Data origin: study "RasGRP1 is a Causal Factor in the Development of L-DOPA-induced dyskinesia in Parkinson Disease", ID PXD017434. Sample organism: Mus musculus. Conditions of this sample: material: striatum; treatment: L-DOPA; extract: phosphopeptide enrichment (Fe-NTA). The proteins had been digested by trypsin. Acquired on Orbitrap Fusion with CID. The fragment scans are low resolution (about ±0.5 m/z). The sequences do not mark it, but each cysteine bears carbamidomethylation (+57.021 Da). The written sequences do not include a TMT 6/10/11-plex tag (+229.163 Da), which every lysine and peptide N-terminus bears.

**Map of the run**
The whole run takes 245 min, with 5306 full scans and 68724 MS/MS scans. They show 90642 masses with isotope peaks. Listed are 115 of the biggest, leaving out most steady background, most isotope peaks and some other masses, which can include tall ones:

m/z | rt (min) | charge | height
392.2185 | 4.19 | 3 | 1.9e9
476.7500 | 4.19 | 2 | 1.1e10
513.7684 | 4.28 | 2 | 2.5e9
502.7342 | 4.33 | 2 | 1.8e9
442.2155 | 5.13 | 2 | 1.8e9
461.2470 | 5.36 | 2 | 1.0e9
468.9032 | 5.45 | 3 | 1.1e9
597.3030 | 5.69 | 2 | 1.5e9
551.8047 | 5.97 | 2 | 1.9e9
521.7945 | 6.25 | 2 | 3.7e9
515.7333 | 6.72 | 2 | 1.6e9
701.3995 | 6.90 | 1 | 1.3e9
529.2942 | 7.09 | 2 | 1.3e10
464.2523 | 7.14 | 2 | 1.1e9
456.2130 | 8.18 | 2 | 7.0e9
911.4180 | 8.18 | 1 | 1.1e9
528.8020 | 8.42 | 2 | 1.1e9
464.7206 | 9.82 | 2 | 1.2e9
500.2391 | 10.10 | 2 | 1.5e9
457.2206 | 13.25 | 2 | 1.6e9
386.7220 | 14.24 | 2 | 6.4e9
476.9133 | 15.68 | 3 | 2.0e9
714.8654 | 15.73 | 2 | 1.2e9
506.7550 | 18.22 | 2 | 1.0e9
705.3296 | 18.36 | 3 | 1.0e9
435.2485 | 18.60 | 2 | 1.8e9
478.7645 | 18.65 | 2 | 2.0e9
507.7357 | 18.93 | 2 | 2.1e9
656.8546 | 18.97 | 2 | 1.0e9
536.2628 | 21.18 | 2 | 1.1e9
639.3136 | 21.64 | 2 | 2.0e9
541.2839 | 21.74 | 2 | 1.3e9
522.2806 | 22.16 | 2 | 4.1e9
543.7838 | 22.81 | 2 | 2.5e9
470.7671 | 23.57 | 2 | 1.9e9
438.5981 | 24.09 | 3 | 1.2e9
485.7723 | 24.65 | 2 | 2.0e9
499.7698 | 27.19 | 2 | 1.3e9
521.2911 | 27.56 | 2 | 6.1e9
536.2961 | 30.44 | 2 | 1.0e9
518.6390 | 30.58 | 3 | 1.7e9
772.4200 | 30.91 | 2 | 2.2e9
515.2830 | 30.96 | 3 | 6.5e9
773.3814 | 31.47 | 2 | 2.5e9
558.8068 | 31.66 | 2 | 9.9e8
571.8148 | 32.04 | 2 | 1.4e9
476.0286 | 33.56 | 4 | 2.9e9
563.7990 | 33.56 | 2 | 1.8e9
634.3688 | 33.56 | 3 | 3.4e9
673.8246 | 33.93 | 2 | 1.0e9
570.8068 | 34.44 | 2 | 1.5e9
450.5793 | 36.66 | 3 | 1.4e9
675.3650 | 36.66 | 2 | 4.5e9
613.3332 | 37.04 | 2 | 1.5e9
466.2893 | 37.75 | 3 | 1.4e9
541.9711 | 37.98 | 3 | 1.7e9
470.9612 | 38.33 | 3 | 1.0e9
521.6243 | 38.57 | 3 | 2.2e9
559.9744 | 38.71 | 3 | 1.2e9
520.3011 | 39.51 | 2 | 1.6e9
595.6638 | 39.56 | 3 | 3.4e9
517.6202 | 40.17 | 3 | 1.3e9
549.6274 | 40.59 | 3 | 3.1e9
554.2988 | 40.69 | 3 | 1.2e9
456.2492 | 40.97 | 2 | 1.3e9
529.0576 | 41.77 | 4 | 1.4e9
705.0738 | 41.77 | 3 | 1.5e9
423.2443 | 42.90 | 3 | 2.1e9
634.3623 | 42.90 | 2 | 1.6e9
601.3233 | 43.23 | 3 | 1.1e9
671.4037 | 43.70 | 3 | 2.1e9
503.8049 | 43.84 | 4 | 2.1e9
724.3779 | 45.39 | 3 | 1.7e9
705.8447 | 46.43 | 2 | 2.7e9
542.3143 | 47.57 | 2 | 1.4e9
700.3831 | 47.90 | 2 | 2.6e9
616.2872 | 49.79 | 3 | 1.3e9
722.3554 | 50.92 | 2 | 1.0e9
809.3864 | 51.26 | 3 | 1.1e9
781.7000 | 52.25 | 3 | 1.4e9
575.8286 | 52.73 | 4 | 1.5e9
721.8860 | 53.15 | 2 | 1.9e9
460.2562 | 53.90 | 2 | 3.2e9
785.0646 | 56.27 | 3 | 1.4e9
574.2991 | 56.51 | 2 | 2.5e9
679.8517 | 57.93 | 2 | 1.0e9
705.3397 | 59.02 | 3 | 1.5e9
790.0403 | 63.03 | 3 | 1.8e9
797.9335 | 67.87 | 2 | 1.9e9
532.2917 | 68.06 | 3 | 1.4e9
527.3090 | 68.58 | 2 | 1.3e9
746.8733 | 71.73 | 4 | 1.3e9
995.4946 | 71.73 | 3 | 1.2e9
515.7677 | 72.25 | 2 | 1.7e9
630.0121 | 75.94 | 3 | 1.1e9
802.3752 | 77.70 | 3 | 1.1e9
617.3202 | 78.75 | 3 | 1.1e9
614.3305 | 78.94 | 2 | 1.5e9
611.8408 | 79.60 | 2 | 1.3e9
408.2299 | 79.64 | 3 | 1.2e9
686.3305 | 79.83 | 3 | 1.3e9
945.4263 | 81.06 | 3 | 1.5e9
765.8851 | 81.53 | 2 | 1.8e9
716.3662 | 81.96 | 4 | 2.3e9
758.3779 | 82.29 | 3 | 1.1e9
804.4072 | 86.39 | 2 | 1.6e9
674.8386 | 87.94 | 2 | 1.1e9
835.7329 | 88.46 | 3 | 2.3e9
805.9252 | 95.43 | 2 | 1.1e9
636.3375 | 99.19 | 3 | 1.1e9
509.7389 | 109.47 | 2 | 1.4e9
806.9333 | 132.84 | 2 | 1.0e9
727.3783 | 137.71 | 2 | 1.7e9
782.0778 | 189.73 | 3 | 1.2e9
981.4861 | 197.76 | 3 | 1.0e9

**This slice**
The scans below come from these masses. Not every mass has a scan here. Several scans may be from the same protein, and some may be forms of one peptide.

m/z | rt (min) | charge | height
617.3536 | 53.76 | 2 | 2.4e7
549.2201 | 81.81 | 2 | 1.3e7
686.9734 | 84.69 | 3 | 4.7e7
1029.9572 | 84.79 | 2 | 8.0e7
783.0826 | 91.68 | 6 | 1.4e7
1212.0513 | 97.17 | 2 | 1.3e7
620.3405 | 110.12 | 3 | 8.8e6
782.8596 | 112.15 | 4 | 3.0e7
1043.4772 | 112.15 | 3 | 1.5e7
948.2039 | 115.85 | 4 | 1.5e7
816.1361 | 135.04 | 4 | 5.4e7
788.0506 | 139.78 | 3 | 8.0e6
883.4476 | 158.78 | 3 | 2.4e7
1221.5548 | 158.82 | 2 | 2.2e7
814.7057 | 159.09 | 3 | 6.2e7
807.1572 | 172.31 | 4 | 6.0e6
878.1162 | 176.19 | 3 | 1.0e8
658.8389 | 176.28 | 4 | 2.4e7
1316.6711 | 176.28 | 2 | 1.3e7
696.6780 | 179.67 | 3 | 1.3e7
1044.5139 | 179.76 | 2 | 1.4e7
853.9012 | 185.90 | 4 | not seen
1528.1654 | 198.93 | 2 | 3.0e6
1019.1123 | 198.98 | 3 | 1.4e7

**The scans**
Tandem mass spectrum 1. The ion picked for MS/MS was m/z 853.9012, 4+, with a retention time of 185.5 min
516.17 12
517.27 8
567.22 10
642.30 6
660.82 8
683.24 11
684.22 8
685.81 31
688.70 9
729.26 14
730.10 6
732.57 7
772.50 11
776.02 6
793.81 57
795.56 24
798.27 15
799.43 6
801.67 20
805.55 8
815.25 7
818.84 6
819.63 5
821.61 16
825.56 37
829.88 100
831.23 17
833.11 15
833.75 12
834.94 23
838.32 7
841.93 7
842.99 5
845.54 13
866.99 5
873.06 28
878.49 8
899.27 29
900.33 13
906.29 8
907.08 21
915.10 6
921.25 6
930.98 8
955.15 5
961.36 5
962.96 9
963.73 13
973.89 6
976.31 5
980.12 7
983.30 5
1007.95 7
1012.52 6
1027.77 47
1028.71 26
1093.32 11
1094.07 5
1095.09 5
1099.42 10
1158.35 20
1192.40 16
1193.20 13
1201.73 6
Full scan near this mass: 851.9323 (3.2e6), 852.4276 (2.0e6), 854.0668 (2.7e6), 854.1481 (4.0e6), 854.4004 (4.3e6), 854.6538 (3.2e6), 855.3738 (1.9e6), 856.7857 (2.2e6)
Peak labels:
ion	m/z
y(4)	516.17
y(5) +S[Phospho]	683.24
y(6) +D	798.27
y(7) +T	899.27
y(8) +L	1012.52
y(9) +S	1099.42
y(13)^2	801.67
b(9)^2	793.81
b(10)^2 +P	841.93
b(12)^2 +EL	962.96
b(13)^2 +E	1027.77
b(14)^2 +M	1093.32
b(3)-17	772.50
precursor-98^4	829.88
y(6) iso1	799.43
y(7) iso1	900.33
Likeliest peptide: KTTLYFDEEPELEMESLTDS[Phospho]PEDR, 0.98
From: Protein piccolo (Pclo, Q9QYX7)

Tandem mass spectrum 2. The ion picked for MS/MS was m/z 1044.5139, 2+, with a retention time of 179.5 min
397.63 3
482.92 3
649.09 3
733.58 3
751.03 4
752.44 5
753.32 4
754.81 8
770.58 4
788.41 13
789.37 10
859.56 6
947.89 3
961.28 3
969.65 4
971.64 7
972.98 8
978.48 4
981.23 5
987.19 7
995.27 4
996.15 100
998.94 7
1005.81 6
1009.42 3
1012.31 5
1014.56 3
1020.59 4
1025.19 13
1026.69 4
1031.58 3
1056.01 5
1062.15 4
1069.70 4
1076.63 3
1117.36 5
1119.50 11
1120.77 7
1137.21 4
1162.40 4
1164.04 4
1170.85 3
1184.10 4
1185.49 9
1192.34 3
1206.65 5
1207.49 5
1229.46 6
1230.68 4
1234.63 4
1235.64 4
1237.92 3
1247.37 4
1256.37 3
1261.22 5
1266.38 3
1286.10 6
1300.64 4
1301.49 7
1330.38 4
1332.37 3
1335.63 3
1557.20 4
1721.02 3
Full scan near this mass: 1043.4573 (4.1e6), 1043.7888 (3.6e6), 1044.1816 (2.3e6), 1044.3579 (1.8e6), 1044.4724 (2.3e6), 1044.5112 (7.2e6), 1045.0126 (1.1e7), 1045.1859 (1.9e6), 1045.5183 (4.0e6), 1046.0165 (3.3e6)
Peak labels:
ion	m/z
y(7)	788.41
y(8) +A	859.56
y(10) +FL	1119.50
y(11) +D	1234.63
y(12) +T	1335.63
b(8)	1229.46
b(9) +A	1300.64
y(11) iso1	1235.64
Likeliest peptide: S[Phospho]QEVTDFLAPLQTSSR, 0.85
From: Protein piccolo (Pclo, Q9QYX7)

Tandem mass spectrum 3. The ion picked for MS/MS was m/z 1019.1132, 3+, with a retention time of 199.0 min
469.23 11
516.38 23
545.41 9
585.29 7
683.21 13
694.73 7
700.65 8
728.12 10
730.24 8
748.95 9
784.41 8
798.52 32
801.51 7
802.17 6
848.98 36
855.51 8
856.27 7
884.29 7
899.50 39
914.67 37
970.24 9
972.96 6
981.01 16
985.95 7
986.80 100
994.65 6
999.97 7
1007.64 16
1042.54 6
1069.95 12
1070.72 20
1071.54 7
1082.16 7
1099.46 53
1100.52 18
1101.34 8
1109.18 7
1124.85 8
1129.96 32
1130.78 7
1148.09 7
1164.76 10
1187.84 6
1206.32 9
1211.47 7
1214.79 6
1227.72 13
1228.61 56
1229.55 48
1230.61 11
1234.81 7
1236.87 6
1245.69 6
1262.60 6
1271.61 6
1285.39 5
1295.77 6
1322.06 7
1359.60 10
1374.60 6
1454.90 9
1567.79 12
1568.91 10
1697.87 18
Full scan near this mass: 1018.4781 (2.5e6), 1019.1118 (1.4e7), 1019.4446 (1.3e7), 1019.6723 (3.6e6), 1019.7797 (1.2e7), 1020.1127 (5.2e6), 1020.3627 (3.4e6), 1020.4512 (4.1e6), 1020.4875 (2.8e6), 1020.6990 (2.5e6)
Compared with scan 1, the neutral mass is about 357.26 Da lighter. The peaks in common include scan 1's y(4), y(5), y(6), y(7) and y(9). Moved by the same mass, divided by the ion's charge: scan 1's b(12)^2 to 784.41 (b(11)^2 here), b(13)^2 to 848.98 (b(12)^2 here).
Peak labels:
ion	m/z
y(4)	516.38
y(5) +S[Phospho]	683.21
y(6) +D	798.52
y(7) +T	899.50
y(9) +SL	1099.46
y(11) +ME	1359.60
b(3) +TTL	545.41
b(5) +YF	855.51
b(10)	1454.90
b(10)^2	728.12
b(11) +L	1567.79
b(11)^2	784.41
b(12)^2 +E	848.98
b(17)^2	1129.96
y(5)-98	585.29
y(10)-17	1211.47
y(17)-98^2	994.65
b(21)-18^2	1374.60
y(15)^2 or b(13)^2	914.67
y(10) or b(8)	1228.61
precursor-98^3	986.80
y(9) iso1	1100.52
b(11) iso1	1568.91
Likeliest peptide: TTLYFDEEPELEMESLTDS[Phospho]PEDR, 0.98
From: Protein piccolo (Pclo, Q9QYX7)

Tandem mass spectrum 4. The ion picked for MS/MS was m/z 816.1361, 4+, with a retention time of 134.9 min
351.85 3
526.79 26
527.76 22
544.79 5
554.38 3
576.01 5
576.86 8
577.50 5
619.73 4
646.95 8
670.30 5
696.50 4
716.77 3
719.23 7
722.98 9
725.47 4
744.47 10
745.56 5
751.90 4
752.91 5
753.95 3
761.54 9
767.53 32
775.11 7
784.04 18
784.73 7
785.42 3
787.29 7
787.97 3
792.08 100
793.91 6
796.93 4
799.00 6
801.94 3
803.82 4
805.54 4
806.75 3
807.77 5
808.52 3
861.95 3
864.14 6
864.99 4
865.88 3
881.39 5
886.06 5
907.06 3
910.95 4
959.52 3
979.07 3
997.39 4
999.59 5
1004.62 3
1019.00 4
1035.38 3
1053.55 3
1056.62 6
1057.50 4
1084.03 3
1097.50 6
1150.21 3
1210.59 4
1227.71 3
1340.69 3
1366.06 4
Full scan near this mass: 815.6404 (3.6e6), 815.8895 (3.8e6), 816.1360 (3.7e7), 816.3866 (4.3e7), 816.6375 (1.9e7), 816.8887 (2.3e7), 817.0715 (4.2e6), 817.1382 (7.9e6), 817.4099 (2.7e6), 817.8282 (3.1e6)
Peak labels:
ion	m/z
y(6)	744.47
y(9) +DAS[Phospho]	1097.50
y(18)^2	1056.62
b(5)-98^2	526.79
b(17)-98^2	1210.59
precursor-98^4	792.08
y(6) iso1	745.56
Likeliest peptide: ERPKT[Phospho]PPSNLS[Phospho]PIEDAS[Phospho]PTEELR, 0.80; alternatively ERPKT[Phospho]PPS[Phospho]NLSPIEDAS[Phospho]PTEELR, 0.10
The fragments leave the site open.
From: Protein piccolo (Pclo, Q9QYX7)

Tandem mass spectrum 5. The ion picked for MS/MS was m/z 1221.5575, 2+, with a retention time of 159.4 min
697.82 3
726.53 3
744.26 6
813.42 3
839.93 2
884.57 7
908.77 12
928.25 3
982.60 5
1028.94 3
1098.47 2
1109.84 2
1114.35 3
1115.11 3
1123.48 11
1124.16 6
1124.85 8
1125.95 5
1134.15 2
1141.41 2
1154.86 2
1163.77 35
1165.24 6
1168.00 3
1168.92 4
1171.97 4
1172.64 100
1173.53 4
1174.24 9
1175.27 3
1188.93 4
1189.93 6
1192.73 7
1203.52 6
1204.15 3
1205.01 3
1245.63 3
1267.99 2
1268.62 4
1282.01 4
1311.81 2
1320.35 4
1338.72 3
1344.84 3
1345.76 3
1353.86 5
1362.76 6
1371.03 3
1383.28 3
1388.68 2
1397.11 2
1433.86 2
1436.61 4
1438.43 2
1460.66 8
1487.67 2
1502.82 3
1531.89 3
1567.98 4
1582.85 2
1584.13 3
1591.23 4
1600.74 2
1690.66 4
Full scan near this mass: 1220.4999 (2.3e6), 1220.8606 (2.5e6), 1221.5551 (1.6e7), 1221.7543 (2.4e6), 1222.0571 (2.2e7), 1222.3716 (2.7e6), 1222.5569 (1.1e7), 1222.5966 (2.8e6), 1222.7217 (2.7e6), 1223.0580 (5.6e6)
Peak labels:
ion	m/z
y(6)	744.26
y(8) +AS[Phospho]	982.60
y(12)	1436.61
b(11)	1460.66
b(12) +A	1531.89
y(7)-98	813.42
y(8)-98	884.57
y(12)-98	1338.72
b(7)-98	908.77
b(11)-98	1362.76
b(12)-98	1433.86
b(13)-98	1600.74
precursor-98^2	1172.64
Likeliest peptide: TPPSNLS[Phospho]PIEDAS[Phospho]PTEELR, 0.80; alternatively T[Phospho]PPSNLSPIEDAS[Phospho]PTEELR, 0.05
The fragments leave the site open.
From: Protein piccolo (Pclo, Q9QYX7) (or a close relative)

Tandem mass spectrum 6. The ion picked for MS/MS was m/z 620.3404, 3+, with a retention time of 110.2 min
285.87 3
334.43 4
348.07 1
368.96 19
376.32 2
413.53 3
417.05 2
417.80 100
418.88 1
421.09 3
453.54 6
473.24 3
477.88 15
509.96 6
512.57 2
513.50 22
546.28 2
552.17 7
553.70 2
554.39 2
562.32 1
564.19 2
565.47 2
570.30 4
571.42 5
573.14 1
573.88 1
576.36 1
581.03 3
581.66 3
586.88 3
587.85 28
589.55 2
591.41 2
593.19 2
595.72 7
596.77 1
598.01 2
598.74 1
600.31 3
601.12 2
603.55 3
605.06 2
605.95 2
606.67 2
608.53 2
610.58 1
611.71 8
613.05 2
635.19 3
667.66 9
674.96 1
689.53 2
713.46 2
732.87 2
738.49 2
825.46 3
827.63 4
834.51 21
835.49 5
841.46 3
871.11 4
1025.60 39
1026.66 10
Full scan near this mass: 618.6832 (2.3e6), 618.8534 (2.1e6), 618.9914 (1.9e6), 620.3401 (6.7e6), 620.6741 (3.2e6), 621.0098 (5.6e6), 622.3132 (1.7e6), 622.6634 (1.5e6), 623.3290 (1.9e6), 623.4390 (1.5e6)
Peak labels:
ion	m/z
y(2) +PK	473.24
y(3) +P	570.30
y(3)^2	285.87
y(5) +PS[Phospho]	834.51
y(5)^2	417.80
y(6)^2 +A	453.54
y(7)^2 +L	509.96
b(5)	713.46
b(6) +Q	841.46
b(7)^2 +L	477.88
b(8) +A	1025.60
y(5)-98^2	368.96
b(8)^2 or b(3)	513.50
precursor-98^3	587.85
y(5) iso1	835.49
b(8) iso1	1026.66
Likeliest peptide: ADPTVQLAPS[Phospho]PPK, 0.99
From: Protein piccolo (Pclo, Q9QYX7)

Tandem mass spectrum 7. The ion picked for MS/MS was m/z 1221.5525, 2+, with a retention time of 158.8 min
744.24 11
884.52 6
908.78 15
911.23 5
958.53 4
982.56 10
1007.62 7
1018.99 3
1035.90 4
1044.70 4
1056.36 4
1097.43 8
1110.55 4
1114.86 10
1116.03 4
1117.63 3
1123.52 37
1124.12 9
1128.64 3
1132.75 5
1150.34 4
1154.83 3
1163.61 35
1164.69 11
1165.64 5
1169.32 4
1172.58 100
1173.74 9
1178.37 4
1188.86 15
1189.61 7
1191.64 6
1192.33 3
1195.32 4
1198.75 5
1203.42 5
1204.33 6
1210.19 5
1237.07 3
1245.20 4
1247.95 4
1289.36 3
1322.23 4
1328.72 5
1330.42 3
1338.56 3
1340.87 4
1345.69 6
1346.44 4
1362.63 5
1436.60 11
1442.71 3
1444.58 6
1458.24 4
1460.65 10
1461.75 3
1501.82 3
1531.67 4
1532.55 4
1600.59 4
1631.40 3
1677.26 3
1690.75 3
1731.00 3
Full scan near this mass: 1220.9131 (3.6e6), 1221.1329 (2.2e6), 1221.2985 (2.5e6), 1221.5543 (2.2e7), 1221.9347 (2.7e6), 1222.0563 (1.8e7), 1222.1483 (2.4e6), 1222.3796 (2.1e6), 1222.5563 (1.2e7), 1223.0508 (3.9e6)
Peak labels:
ion	m/z
y(6)	744.24
y(7) +S[Phospho]	911.23
y(8) +A	982.56
y(9) +D	1097.43
y(12) +PIE	1436.60
b(10)	1345.69
b(11) +D	1460.65
b(12) +A	1531.67
y(8)-98	884.52
y(10)-98	1128.64
y(12)-98	1338.56
b(11)-98	1362.63
b(11)-18	1442.71
b(13)-98	1600.59
precursor-98^2	1172.58
b(11) iso1	1461.75
b(12) iso1	1532.55
Likeliest peptide: TPPSNLS[Phospho]PIEDAS[Phospho]PTEELR, 0.55; alternatively T[Phospho]PPSNLSPIEDAS[Phospho]PTEELR, 0.25; alternatively TPPS[Phospho]NLSPIEDAS[Phospho]PTEELR, 0.10
The fragments leave the site open.
From: Protein piccolo (Pclo, Q9QYX7) (or a close relative)

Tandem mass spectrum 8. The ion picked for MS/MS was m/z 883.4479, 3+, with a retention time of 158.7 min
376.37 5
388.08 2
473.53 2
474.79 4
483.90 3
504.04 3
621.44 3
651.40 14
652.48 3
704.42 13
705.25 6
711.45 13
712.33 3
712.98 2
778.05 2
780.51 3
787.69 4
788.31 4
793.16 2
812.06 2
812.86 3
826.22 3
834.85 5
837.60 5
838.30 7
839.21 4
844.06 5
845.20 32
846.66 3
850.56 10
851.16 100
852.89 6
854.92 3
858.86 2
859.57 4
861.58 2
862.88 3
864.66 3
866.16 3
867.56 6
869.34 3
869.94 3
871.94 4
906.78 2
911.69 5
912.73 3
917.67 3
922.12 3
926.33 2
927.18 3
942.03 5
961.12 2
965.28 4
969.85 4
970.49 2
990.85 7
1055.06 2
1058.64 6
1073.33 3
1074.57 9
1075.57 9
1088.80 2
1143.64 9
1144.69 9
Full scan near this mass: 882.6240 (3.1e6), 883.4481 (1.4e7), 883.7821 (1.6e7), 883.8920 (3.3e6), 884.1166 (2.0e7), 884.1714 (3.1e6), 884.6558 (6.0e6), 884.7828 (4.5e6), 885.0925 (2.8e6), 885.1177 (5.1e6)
Peak labels:
ion	m/z
y(1) +K	376.37
y(3) +M[Oxidation]Q	651.40
y(5) +SV	837.60
y(10)^2	704.42
b(5)	711.45
b(7) +SL	911.69
b(8) +Y	1074.57
y(18)-18^2	1144.69
b(6)-18	780.51
b(9)-98	1143.64
precursor-98^3	851.16
y(3) iso1	652.48
b(5) iso1	712.33
b(7) iso1	912.73
Likeliest peptide: LPTAVSLYS[Phospho]PTDEQSVM[Oxidation]QK, 0.95
From: Protein piccolo (Pclo, Q9QYX7)

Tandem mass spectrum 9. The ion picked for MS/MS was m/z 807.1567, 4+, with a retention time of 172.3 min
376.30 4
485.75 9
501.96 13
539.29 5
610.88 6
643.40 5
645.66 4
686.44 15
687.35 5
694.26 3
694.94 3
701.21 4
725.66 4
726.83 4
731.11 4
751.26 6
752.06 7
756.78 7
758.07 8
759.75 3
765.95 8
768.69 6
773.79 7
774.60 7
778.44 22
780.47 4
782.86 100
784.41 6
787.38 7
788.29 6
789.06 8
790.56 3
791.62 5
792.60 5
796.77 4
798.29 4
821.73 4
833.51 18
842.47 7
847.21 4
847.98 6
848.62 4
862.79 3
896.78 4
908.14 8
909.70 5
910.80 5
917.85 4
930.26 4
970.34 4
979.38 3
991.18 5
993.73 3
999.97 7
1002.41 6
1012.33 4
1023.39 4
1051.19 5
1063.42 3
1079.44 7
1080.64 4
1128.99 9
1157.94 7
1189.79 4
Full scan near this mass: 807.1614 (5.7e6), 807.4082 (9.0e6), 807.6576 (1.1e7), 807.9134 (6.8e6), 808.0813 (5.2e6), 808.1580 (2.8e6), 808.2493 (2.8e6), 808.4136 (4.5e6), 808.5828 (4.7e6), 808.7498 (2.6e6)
Peak labels:
ion	m/z
y(1) +K	376.30
y(2) +Y	539.29
y(3) +F	686.44
y(4) +F	833.51
y(5)^2 +H	485.75
b(6)^2	501.96
b(13)^2	908.14
b(18)^2	1128.99
b(17)-98^2	1051.19
precursor-98^4	782.86
y(3) iso1	687.35
Likeliest peptide: GIGGMKPSMS[Phospho]DTNLAEAGHFFYK, 0.50; alternatively GIGGMKPS[Phospho]MSDTNLAEAGHFFYK, 0.35; alternatively GIGGMKPSMSDT[Phospho]NLAEAGHFFYK, 0.10
The fragments leave the site open.
From: Protein piccolo (Pclo, Q9QYX7)

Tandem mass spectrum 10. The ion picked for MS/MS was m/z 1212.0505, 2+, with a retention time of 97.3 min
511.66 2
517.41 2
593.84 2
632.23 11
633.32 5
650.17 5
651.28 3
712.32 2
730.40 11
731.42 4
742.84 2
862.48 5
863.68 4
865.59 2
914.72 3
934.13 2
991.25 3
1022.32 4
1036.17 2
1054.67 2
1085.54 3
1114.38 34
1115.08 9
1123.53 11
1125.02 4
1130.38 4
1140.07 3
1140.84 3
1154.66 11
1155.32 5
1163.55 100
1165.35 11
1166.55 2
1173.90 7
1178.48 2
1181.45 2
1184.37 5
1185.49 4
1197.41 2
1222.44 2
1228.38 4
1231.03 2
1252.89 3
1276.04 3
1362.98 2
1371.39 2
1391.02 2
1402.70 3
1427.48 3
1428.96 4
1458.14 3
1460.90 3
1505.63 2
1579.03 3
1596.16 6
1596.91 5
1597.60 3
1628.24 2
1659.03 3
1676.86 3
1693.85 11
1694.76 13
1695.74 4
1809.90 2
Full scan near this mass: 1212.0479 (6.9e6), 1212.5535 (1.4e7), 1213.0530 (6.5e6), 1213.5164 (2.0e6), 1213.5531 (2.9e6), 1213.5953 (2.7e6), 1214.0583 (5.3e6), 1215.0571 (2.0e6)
Peak labels:
ion	m/z
y(8)	862.48
y(12)	1596.91
y(13) +P	1693.85
b(4)	730.40
b(10)	1659.03
y(13)-17	1676.86
b(3)-98	517.41
b(4)-98	632.23
b(4)-18	712.32
precursor-98^2	1163.55
b(4)-98 iso1	633.32
b(4) iso1	731.42
y(13) iso1	1694.76
Likeliest peptide: S[Phospho]MSDPKPLS[Phospho]PTADESSR, 0.55; alternatively SMS[Phospho]DPKPLS[Phospho]PTADESSR, 0.25
The fragments leave the site open.
From: Protein piccolo (Pclo, Q9QYX7), if the peptide is right

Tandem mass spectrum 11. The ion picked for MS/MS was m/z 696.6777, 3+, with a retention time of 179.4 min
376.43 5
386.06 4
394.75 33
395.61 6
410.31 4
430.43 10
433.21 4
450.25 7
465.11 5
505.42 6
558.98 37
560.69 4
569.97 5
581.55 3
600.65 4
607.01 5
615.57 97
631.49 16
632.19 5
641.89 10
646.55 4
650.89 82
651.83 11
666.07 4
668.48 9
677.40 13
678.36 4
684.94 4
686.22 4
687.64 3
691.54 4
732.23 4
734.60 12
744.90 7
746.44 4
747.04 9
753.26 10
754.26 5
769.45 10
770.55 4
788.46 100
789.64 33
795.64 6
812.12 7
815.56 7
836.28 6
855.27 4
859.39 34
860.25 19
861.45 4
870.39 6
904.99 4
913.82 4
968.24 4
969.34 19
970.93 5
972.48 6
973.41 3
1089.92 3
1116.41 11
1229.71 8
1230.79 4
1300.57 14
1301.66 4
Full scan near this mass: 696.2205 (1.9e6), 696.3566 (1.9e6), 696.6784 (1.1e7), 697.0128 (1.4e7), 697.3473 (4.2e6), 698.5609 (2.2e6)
The same neutral mass as scan 2, in a different charge state and at about the same time. The peaks in common include that scan's b(8), b(9), y(7) and y(8).
Peak labels:
ion	m/z
y(4)	450.25
y(7) +PLQ	788.46
y(7)^2	394.75
y(8) +A	859.39
y(8)^2	430.43
y(9) +L	972.48
y(12)^2 +TDF	668.48
b(4)	753.26
b(6) +TD	969.34
b(7) +F	1116.41
b(7)^2	558.98
b(8) +L	1229.71
b(8)^2	615.57
b(9) +A	1300.57
b(9)^2	650.89
b(13)^2	870.39
b(5)-18	836.28
b(9)-18^2	641.89
b(11)-18^2	747.04
b(4) iso1	754.26
y(7) iso1	789.64
y(8) iso1	860.25
y(9) iso1	973.41
b(8) iso1	1230.79
b(9) iso1	1301.66
Likeliest peptide: S[Phospho]QEVTDFLAPLQTSSR, 0.80; alternatively SQEVT[Phospho]DFLAPLQTSSR, 0.10
The fragments leave the site open.
From: Protein piccolo (Pclo, Q9QYX7)

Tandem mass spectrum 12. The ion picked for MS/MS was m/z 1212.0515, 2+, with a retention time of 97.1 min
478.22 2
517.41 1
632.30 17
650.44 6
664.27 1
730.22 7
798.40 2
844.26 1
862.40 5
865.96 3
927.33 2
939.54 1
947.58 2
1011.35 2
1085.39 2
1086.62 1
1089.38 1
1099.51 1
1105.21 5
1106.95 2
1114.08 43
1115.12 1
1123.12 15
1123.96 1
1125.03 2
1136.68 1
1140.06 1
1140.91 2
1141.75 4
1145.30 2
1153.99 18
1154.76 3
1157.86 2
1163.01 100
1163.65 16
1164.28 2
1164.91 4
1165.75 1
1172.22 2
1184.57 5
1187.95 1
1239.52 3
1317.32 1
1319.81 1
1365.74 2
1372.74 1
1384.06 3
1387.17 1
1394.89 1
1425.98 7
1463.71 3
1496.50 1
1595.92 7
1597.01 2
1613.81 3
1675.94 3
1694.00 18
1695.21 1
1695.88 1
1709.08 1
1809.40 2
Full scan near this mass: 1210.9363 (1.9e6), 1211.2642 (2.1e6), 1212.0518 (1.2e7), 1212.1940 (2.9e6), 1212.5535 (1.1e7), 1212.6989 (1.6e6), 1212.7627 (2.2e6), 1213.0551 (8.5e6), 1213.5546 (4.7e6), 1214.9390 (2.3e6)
Peak labels:
ion	m/z
y(4)	478.22
y(6) +AD	664.27
y(8) +PT	862.40
y(11) +PLS[Phospho]	1239.52
y(13) +PK	1694.00
b(4)	730.22
b(6) +PK	1184.57
y(13)-98	1595.92
y(13)-18	1675.94
y(13)-98^2	798.40
b(3)-98	517.41
b(4)-98	632.30
b(6)-98	1086.62
b(9)-98	1463.71
precursor-98^2	1163.01
y(13)-98 iso1	1597.01
Likeliest peptide: SMS[Phospho]DPKPLS[Phospho]PTADESSR, 0.65; alternatively S[Phospho]MSDPKPLS[Phospho]PTADESSR, 0.30
The fragments leave the site open.
From: Protein piccolo (Pclo, Q9QYX7)

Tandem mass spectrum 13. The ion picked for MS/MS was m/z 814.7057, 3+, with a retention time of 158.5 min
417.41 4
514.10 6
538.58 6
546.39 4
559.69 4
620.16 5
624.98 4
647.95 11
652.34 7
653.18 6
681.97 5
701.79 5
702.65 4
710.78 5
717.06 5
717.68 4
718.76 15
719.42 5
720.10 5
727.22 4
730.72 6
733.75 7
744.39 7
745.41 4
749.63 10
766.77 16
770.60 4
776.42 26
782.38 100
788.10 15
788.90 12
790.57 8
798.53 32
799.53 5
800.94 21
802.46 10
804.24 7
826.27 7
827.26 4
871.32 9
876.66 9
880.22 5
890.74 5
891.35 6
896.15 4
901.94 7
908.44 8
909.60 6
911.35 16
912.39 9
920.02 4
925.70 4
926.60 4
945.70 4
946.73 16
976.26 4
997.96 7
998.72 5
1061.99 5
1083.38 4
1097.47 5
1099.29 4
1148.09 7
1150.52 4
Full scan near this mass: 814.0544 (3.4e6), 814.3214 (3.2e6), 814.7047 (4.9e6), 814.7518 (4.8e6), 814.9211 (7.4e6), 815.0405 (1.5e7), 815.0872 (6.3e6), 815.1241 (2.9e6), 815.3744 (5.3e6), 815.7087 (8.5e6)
Peak labels:
ion	m/z
y(4)	546.39
y(6) +PT	744.39
y(7) +S[Phospho]	911.35
y(9) +DA	1097.47
y(12)^2 +PIE	718.76
y(13)^2 +S[Phospho]	802.46
b(12)^2	766.77
b(7)-98	908.44
b(13)-98^2	800.94
precursor-98^3	782.38
y(6) iso1	745.41
y(7) iso1	912.39
Likeliest peptide: TPPSNLS[Phospho]PIEDAS[Phospho]PTEELR, 0.55; alternatively T[Phospho]PPSNLSPIEDAS[Phospho]PTEELR, 0.30; alternatively TPPS[Phospho]NLSPIEDAS[Phospho]PTEELR, 0.05
The fragments leave the site open.
From: Protein piccolo (Pclo, Q9QYX7) (or a close relative)

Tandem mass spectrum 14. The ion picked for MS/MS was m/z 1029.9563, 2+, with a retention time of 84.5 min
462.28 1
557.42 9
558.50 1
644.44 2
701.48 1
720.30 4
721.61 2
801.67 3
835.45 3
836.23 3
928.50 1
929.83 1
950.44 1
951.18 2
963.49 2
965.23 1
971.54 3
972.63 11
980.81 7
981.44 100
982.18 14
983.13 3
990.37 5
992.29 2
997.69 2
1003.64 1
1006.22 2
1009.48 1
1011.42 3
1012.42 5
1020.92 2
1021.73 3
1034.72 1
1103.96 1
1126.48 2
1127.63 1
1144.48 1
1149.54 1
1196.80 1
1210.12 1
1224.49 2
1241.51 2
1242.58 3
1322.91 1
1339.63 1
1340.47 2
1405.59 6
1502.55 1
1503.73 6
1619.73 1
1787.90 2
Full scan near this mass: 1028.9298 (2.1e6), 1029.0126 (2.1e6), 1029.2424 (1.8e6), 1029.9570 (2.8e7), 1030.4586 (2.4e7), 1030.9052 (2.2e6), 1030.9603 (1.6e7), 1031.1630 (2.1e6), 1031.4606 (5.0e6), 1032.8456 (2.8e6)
Peak labels:
ion	m/z
y(4)	462.28
y(6) +EE	720.30
y(7) +D	835.45
b(3) +IVD	557.42
b(4) +S	644.44
b(9)	1224.49
b(10) +D	1339.63
y(10)-17	1242.58
y(11)-18	1340.47
b(8)-98	1011.42
precursor-98^2	981.44
precursor-18^2	1020.92
b(3) iso1	558.50
Likeliest peptide: IVDSGVQT[Phospho]DDEETADR, 0.99
From: Protein piccolo (Pclo, Q9QYX7)

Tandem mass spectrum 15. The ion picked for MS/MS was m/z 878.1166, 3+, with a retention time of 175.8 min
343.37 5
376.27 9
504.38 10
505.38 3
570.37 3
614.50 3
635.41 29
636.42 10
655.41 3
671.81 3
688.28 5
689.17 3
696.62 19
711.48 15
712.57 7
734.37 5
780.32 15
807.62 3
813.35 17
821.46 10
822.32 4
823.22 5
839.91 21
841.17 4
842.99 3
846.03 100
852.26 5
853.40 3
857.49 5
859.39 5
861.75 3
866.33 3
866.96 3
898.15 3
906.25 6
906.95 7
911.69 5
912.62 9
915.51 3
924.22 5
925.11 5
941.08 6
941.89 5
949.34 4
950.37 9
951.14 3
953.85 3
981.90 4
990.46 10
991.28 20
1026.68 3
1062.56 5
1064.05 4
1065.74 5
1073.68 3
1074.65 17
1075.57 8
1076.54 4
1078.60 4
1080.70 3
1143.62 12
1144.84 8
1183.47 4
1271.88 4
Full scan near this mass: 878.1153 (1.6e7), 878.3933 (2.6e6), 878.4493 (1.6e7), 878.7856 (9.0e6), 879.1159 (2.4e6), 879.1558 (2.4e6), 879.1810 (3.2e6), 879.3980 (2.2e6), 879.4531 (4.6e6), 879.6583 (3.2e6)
Against scan 8, the neutral mass is about 15.99 Da lighter. Recurring here: that scan's b(5), b(7), b(8) and y(1). Moved by the same mass, divided by the ion's charge: scan 8's y(3) to 635.41, y(5) to 821.46, y(10)^2 to 696.62.
Peak labels:
ion	m/z
y(1) +K	376.27
y(2) +Q	504.38
y(3) +M	635.41
y(4) +V	734.37
y(5) +S	821.46
y(7) +EQ	1078.60
y(10)^2 +PTD	696.62
y(11)^2 +S[Phospho]	780.32
b(1) +L	343.37
b(5)	711.48
b(7) +SL	911.69
b(8) +Y	1074.65
y(14)-98^2	912.62
b(9)-98	1143.62
b(14)-98^2	857.49
b(16)-18^2	990.46
b(15)^2 or b(16)-98^2	950.37
y(2) iso1	505.38
y(3) iso1	636.42
b(5) iso1	712.57
y(5) iso1	822.32
b(8) iso1	1075.57
Likeliest peptide: LPTAVSLYS[Phospho]PTDEQSVMQK, 0.95
From: Protein piccolo (Pclo, Q9QYX7)

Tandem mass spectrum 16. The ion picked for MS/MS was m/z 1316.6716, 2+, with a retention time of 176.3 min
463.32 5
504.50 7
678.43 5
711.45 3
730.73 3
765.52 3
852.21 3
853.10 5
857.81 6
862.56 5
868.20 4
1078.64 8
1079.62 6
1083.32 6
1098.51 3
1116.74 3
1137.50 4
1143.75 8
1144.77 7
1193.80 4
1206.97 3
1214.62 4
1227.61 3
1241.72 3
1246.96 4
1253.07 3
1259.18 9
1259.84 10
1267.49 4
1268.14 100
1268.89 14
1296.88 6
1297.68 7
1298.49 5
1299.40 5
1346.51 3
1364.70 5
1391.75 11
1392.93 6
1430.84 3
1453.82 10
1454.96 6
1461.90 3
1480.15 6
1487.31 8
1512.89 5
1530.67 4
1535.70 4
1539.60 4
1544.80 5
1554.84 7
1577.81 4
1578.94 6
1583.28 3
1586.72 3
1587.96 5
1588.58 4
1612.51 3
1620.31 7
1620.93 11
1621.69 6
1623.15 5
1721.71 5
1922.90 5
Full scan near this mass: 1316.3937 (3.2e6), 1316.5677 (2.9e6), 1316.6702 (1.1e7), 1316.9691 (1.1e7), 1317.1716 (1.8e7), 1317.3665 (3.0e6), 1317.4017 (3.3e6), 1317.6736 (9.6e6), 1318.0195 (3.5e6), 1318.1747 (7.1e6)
Same neutral mass as scan 15, at another charge and at about the same time. Shared peaks include that scan's b(5), y(2) and y(7).
Peak labels:
ion	m/z
y(2) +QK	504.50
y(7)	1078.64
y(8) +D	1193.80
y(10) +PT	1391.75
y(12) +YS[Phospho]	1721.71
b(5)	711.45
b(9)	1241.72
b(12) +PTD	1554.84
y(15)-98	1922.90
b(9)-98	1143.75
precursor-98^2	1268.14
y(7) iso1	1079.62
b(9)-98 iso1	1144.77
y(10) iso1	1392.93
Likeliest peptide: LPTAVSLYS[Phospho]PTDEQSVMQK, 0.80; alternatively LPTAVS[Phospho]LYSPTDEQSVMQK, 0.05
The fragments leave the site open.
From: Protein piccolo (Pclo, Q9QYX7)

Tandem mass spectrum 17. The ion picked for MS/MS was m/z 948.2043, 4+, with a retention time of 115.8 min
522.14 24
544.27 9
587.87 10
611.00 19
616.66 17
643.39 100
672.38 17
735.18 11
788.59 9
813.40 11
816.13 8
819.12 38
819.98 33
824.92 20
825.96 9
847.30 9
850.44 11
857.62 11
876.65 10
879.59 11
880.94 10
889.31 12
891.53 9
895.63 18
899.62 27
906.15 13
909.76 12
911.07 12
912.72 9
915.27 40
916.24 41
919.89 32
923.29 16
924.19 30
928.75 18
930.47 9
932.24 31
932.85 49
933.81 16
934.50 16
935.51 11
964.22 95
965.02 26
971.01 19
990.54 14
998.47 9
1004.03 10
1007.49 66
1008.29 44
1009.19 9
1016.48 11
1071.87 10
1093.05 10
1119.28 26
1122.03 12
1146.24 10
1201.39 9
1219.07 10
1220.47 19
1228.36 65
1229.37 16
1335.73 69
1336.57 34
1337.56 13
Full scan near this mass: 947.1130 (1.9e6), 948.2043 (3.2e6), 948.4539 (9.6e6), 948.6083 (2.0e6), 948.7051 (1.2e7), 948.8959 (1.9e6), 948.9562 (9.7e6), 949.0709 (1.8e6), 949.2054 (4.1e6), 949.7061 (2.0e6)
Peak labels:
ion	m/z
y(13)^2	964.22
y(14)^2 +S	1007.49
y(16)^2 +TQ	1122.03
y(18)^2 +PD	1228.36
y(18)^3	819.12
b(4)	544.27
b(7) +GCQ	889.31
b(8) +T	990.54
b(9) +E	1119.28
b(10) +T	1220.47
b(14)^2	824.92
b(16)^2 +QS	932.85
y(13)-98^2 or y(12)^2	915.27
b(11) or y(20)^2	1335.73
Likeliest peptide: GGSLGCQTETDPDTQSPPYMGATS[Phospho]PPKDK, 0.50; alternatively GGSLGCQTETDPDTQSPPY[Phospho]MGATSPPKDK, 0.30; alternatively GGSLGCQTETDPDTQSPPYMGAT[Phospho]SPPKDK, 0.05
The fragments leave the site open.
From: Protein piccolo (Pclo, Q9QYX7)

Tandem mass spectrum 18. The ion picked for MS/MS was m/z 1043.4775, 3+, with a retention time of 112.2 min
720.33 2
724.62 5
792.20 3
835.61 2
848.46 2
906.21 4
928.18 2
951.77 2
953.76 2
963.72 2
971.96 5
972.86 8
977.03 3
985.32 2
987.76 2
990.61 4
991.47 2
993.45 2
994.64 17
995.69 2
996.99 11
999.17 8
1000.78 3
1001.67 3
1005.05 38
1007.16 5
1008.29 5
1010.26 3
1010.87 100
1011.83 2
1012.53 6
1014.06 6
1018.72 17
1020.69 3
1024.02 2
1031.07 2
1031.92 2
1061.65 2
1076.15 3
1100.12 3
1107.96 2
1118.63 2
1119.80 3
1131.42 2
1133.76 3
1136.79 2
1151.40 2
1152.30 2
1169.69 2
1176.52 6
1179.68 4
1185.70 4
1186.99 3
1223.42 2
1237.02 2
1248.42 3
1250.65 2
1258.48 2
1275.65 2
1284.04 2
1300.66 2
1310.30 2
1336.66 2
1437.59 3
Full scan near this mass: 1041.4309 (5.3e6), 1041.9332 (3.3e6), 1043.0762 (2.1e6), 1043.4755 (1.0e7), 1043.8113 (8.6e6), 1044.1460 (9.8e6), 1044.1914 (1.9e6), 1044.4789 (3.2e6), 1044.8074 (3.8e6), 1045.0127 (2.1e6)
Peak labels:
ion	m/z
y(9)	1018.72
y(16)^2	977.03
b(8)	1061.65
b(9) +D	1176.52
b(15)^2	1012.53
b(14)-98^2	906.21
b(15)-98^2	963.72
b(16)-98^2	1007.16
b(21)-98^2	1258.48
b(22)-98^2	1336.66
precursor-98^3	1010.87
Likeliest peptide: AYLQGVAEDRDYMS[Phospho]DSEVSSTRPSR, 0.35; alternatively AYLQGVAEDRDYMSDS[Phospho]EVSSTRPSR, 0.15; alternatively AYLQGVAEDRDYMSDSEVSS[Phospho]TRPSR, 0.10; alternatively AYLQGVAEDRDYMSDSEVS[Phospho]STRPSR, 0.10
The fragments leave the site open.
From: Protein piccolo (Pclo, Q9QYX7), if the peptide is right

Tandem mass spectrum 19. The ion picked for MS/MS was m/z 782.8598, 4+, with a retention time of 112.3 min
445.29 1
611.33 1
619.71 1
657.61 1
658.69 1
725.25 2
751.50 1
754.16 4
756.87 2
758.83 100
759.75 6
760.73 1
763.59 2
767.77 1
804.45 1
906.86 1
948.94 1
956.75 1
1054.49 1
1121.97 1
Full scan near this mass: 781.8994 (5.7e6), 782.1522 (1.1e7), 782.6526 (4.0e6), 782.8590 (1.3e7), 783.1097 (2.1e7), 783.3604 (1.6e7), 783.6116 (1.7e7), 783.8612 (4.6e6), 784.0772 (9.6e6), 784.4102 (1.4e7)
Peak labels:
ion	m/z
y(19)^3	756.87
precursor-98^4	758.83
Likeliest peptide: AYLQGVAEDRDYMS[Phospho]DSEVSSTRPSR, 0.20; alternatively AYLQGVAEDRDYMSDS[Phospho]EVSSTRPSR, 0.15; alternatively AYLQGVAEDRDYMSDSEVSSTRPS[Phospho]R, 0.05
The fragments leave the site open.
From: Protein piccolo (Pclo, Q9QYX7), if the peptide is right

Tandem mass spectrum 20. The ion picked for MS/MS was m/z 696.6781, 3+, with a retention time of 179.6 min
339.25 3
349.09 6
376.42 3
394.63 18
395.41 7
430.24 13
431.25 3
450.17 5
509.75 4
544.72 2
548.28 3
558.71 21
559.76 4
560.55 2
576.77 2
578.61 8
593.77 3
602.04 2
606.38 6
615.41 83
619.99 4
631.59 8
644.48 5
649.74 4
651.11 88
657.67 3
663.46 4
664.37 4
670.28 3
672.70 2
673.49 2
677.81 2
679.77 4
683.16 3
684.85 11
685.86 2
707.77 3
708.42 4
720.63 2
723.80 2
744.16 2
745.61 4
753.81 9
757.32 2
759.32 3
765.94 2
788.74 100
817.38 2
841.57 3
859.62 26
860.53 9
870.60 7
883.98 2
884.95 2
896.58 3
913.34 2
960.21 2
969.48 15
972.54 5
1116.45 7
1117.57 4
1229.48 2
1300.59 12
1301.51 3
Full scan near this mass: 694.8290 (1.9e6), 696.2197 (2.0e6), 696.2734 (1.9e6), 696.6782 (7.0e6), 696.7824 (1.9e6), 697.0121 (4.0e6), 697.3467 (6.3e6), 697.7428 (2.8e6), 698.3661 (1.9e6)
The same neutral mass as scan 2, in a different charge state and at about the same time. A modification may sit on another residue here, which would move the fragments between the two sites. The peaks in common include scan 2's b(8), b(9), y(7) and y(8).
Peak labels:
ion	m/z
y(3) +SSR	349.09
y(4) +T	450.17
y(7) +PLQ	788.74
y(7)^2	394.63
y(8) +A	859.62
y(8)^2	430.24
y(9) +L	972.54
y(12)^2 +T[Phospho]DF	708.42
b(6)	969.48
b(7) +F	1116.45
b(7)^2	558.71
b(8) +L	1229.48
b(8)^2	615.41
b(9) +A	1300.59
b(9)^2	651.11
b(13)^2	870.60
b(9)-98^2	602.04
y(8) iso1	860.53
b(7) iso1	1117.57
b(9) iso1	1301.51
Likeliest peptide: SQEVT[Phospho]DFLAPLQTSSR, 0.80; alternatively S[Phospho]QEVTDFLAPLQTSSR, 0.20
The fragments leave the site open.
From: Protein piccolo (Pclo, Q9QYX7)

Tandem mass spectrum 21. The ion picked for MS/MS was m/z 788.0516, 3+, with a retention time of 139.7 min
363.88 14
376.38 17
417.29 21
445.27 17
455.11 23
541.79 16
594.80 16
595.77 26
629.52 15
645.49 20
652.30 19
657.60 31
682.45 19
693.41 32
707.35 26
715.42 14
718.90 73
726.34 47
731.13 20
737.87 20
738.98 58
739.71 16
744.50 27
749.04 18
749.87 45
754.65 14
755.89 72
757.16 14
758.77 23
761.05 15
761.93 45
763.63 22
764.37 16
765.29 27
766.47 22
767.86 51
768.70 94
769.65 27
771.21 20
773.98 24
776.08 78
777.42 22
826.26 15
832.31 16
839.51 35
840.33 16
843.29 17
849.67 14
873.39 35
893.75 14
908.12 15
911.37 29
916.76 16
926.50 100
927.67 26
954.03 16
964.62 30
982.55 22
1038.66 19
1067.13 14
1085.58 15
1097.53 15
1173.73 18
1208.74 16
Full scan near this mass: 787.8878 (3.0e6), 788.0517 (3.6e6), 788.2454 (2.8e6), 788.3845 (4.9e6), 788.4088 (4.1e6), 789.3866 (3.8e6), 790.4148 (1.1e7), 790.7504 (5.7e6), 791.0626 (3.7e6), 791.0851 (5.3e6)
Peak labels:
ion	m/z
y(3) +ELR	417.29
y(6) +PTE	744.50
y(7) +S[Phospho]	911.37
y(8) +A	982.55
y(9) +D	1097.53
y(12)^2 +PIE	718.90
b(6)	839.51
b(7) +S	926.50
b(13)-98^2	761.05
b(16)-18^2	964.62
b(18)-18^2	1085.58
b(12)^2 or b(5)	726.34
precursor-98^3	755.89
b(6) iso1	840.33
b(7) iso1	927.67
Likeliest peptide: TPPSNLSPIEDAS[Phospho]PTEELR, 0.90
From: Protein piccolo (Pclo, Q9QYX7) (or a close relative)

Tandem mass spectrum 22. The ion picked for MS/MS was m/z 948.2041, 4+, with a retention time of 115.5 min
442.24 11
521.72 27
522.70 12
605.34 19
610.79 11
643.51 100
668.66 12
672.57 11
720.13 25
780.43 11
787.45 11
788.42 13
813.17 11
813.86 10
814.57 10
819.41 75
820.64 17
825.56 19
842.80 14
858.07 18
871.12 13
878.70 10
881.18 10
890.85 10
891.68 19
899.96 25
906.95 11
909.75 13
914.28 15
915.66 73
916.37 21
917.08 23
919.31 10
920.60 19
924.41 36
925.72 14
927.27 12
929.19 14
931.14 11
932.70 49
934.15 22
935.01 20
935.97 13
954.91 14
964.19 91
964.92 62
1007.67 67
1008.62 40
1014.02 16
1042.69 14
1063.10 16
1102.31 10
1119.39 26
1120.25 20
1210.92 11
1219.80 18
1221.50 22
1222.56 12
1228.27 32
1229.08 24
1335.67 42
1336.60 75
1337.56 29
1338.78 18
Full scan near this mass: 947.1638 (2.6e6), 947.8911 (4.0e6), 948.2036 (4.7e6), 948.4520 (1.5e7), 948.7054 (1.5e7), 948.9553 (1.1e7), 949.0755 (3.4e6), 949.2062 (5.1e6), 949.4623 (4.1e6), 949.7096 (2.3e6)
Peak labels:
ion	m/z
y(5)	1042.69
y(6)^2 +S[Phospho]	605.34
y(9)^2 +GAT	720.13
y(12)^2 +PYM	915.66
y(13)^2 +P	964.19
y(14)^2 +S	1007.67
y(18)^2	1228.27
y(18)^3	819.41
y(20)^2 +TD	1336.60
b(9)	1119.39
b(11) +TD	1335.67
b(16)^2	932.70
b(9) iso1	1120.25
Likeliest peptide: GGSLGCQTETDPDTQSPPYMGATS[Phospho]PPKDK, 0.80
From: Protein piccolo (Pclo, Q9QYX7), if the peptide is right

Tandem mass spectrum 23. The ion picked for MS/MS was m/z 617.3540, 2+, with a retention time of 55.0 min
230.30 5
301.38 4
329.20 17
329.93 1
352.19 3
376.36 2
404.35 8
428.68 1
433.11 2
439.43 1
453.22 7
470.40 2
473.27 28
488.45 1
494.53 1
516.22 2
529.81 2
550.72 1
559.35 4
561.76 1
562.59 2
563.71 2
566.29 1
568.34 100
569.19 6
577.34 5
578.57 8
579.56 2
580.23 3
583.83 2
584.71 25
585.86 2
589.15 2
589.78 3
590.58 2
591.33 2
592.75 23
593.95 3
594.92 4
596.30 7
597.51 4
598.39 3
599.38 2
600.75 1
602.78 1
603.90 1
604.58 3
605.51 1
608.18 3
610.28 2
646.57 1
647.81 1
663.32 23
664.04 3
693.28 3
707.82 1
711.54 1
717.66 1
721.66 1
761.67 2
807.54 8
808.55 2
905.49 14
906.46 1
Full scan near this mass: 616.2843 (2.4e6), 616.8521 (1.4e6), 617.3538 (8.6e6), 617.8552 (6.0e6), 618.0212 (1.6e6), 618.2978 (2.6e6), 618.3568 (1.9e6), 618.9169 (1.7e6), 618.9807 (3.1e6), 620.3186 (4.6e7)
Peak labels:
ion	m/z
y(1) +K	376.36
y(2) +P	473.27
y(6)	905.49
y(6)^2	453.22
b(1) +V	329.20
y(4)-18	693.28
y(6)-98	807.54
y(6)-98^2	404.35
b(5)-98	663.32
a(1)	301.38
precursor-98^2	568.34
y(6)-98 iso1	808.55
y(6) iso1	906.46
Likeliest peptide: VPPAS[Phospho]PK, 0.98
From: Protein piccolo (Pclo, Q9QYX7)

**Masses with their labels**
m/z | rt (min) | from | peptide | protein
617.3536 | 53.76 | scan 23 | VPPAS[Phospho]PK | Pclo
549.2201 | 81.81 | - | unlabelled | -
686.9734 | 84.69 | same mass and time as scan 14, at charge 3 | IVDSGVQT[Phospho]DDEETADR | Pclo
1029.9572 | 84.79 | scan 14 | IVDSGVQT[Phospho]DDEETADR | Pclo
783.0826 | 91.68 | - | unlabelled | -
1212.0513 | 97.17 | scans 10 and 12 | SMS[Phospho]DPKPLS[Phospho]PTADESSR (site uncertain) | Pclo
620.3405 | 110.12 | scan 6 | ADPTVQLAPS[Phospho]PPK | Pclo
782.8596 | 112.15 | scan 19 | AYLQGVAEDRDYMS[Phospho]DSEVSSTRPSR (only a guess) | Pclo, if the peptide is right
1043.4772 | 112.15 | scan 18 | AYLQGVAEDRDYMS[Phospho]DSEVSSTRPSR (only a guess) | Pclo, if the peptide is right
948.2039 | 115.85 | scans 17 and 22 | GGSLGCQTETDPDTQSPPYMGATS[Phospho]PPKDK (uncertain) | Pclo, if the peptide is right
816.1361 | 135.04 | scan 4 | ERPKT[Phospho]PPSNLS[Phospho]PIEDAS[Phospho]PTEELR (site uncertain) | Pclo
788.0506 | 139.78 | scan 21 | TPPSNLSPIEDAS[Phospho]PTEELR | Pclo (or a close relative)
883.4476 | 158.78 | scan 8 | LPTAVSLYS[Phospho]PTDEQSVM[Oxidation]QK | Pclo
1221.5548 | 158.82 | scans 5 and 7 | TPPSNLS[Phospho]PIEDAS[Phospho]PTEELR (site uncertain) | Pclo (or a close relative)
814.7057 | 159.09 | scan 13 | TPPSNLS[Phospho]PIEDAS[Phospho]PTEELR (site uncertain) | Pclo (or a close relative)
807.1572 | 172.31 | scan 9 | GIGGMKPSMS[Phospho]DTNLAEAGHFFYK (site uncertain) | Pclo
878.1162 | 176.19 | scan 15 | LPTAVSLYS[Phospho]PTDEQSVMQK | Pclo
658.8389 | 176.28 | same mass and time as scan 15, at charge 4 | LPTAVSLYS[Phospho]PTDEQSVMQK | Pclo
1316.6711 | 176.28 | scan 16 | LPTAVSLYS[Phospho]PTDEQSVMQK (site uncertain) | Pclo
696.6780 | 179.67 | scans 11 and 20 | S[Phospho]QEVTDFLAPLQTSSR (site uncertain) | Pclo
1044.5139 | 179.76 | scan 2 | S[Phospho]QEVTDFLAPLQTSSR | Pclo
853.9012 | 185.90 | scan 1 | KTTLYFDEEPELEMESLTDS[Phospho]PEDR | Pclo
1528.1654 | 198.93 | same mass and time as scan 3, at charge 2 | TTLYFDEEPELEMESLTDS[Phospho]PEDR | Pclo
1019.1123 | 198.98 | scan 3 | TTLYFDEEPELEMESLTDS[Phospho]PEDR | Pclo

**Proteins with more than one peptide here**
- Scans 1, 2, 3, 4, 5, 6, 7, 8, 9, 11, 12, 13, 14, 15, 16, 17, 20, 21 and 23: 12 peptides of Protein piccolo (Pclo, Q9QYX7). These scans cover residues 1623-1646, 1756-1778, 1821-1839, 2915-2937, 3369-3384, 3491-3519, 3536-3548, 3594-3600, 3608-3624 and 4016-4031 of its 5068 residues. 1 of the peptides could also come from a close relative. Scans 10, 18, 19 and 22 may belong here too.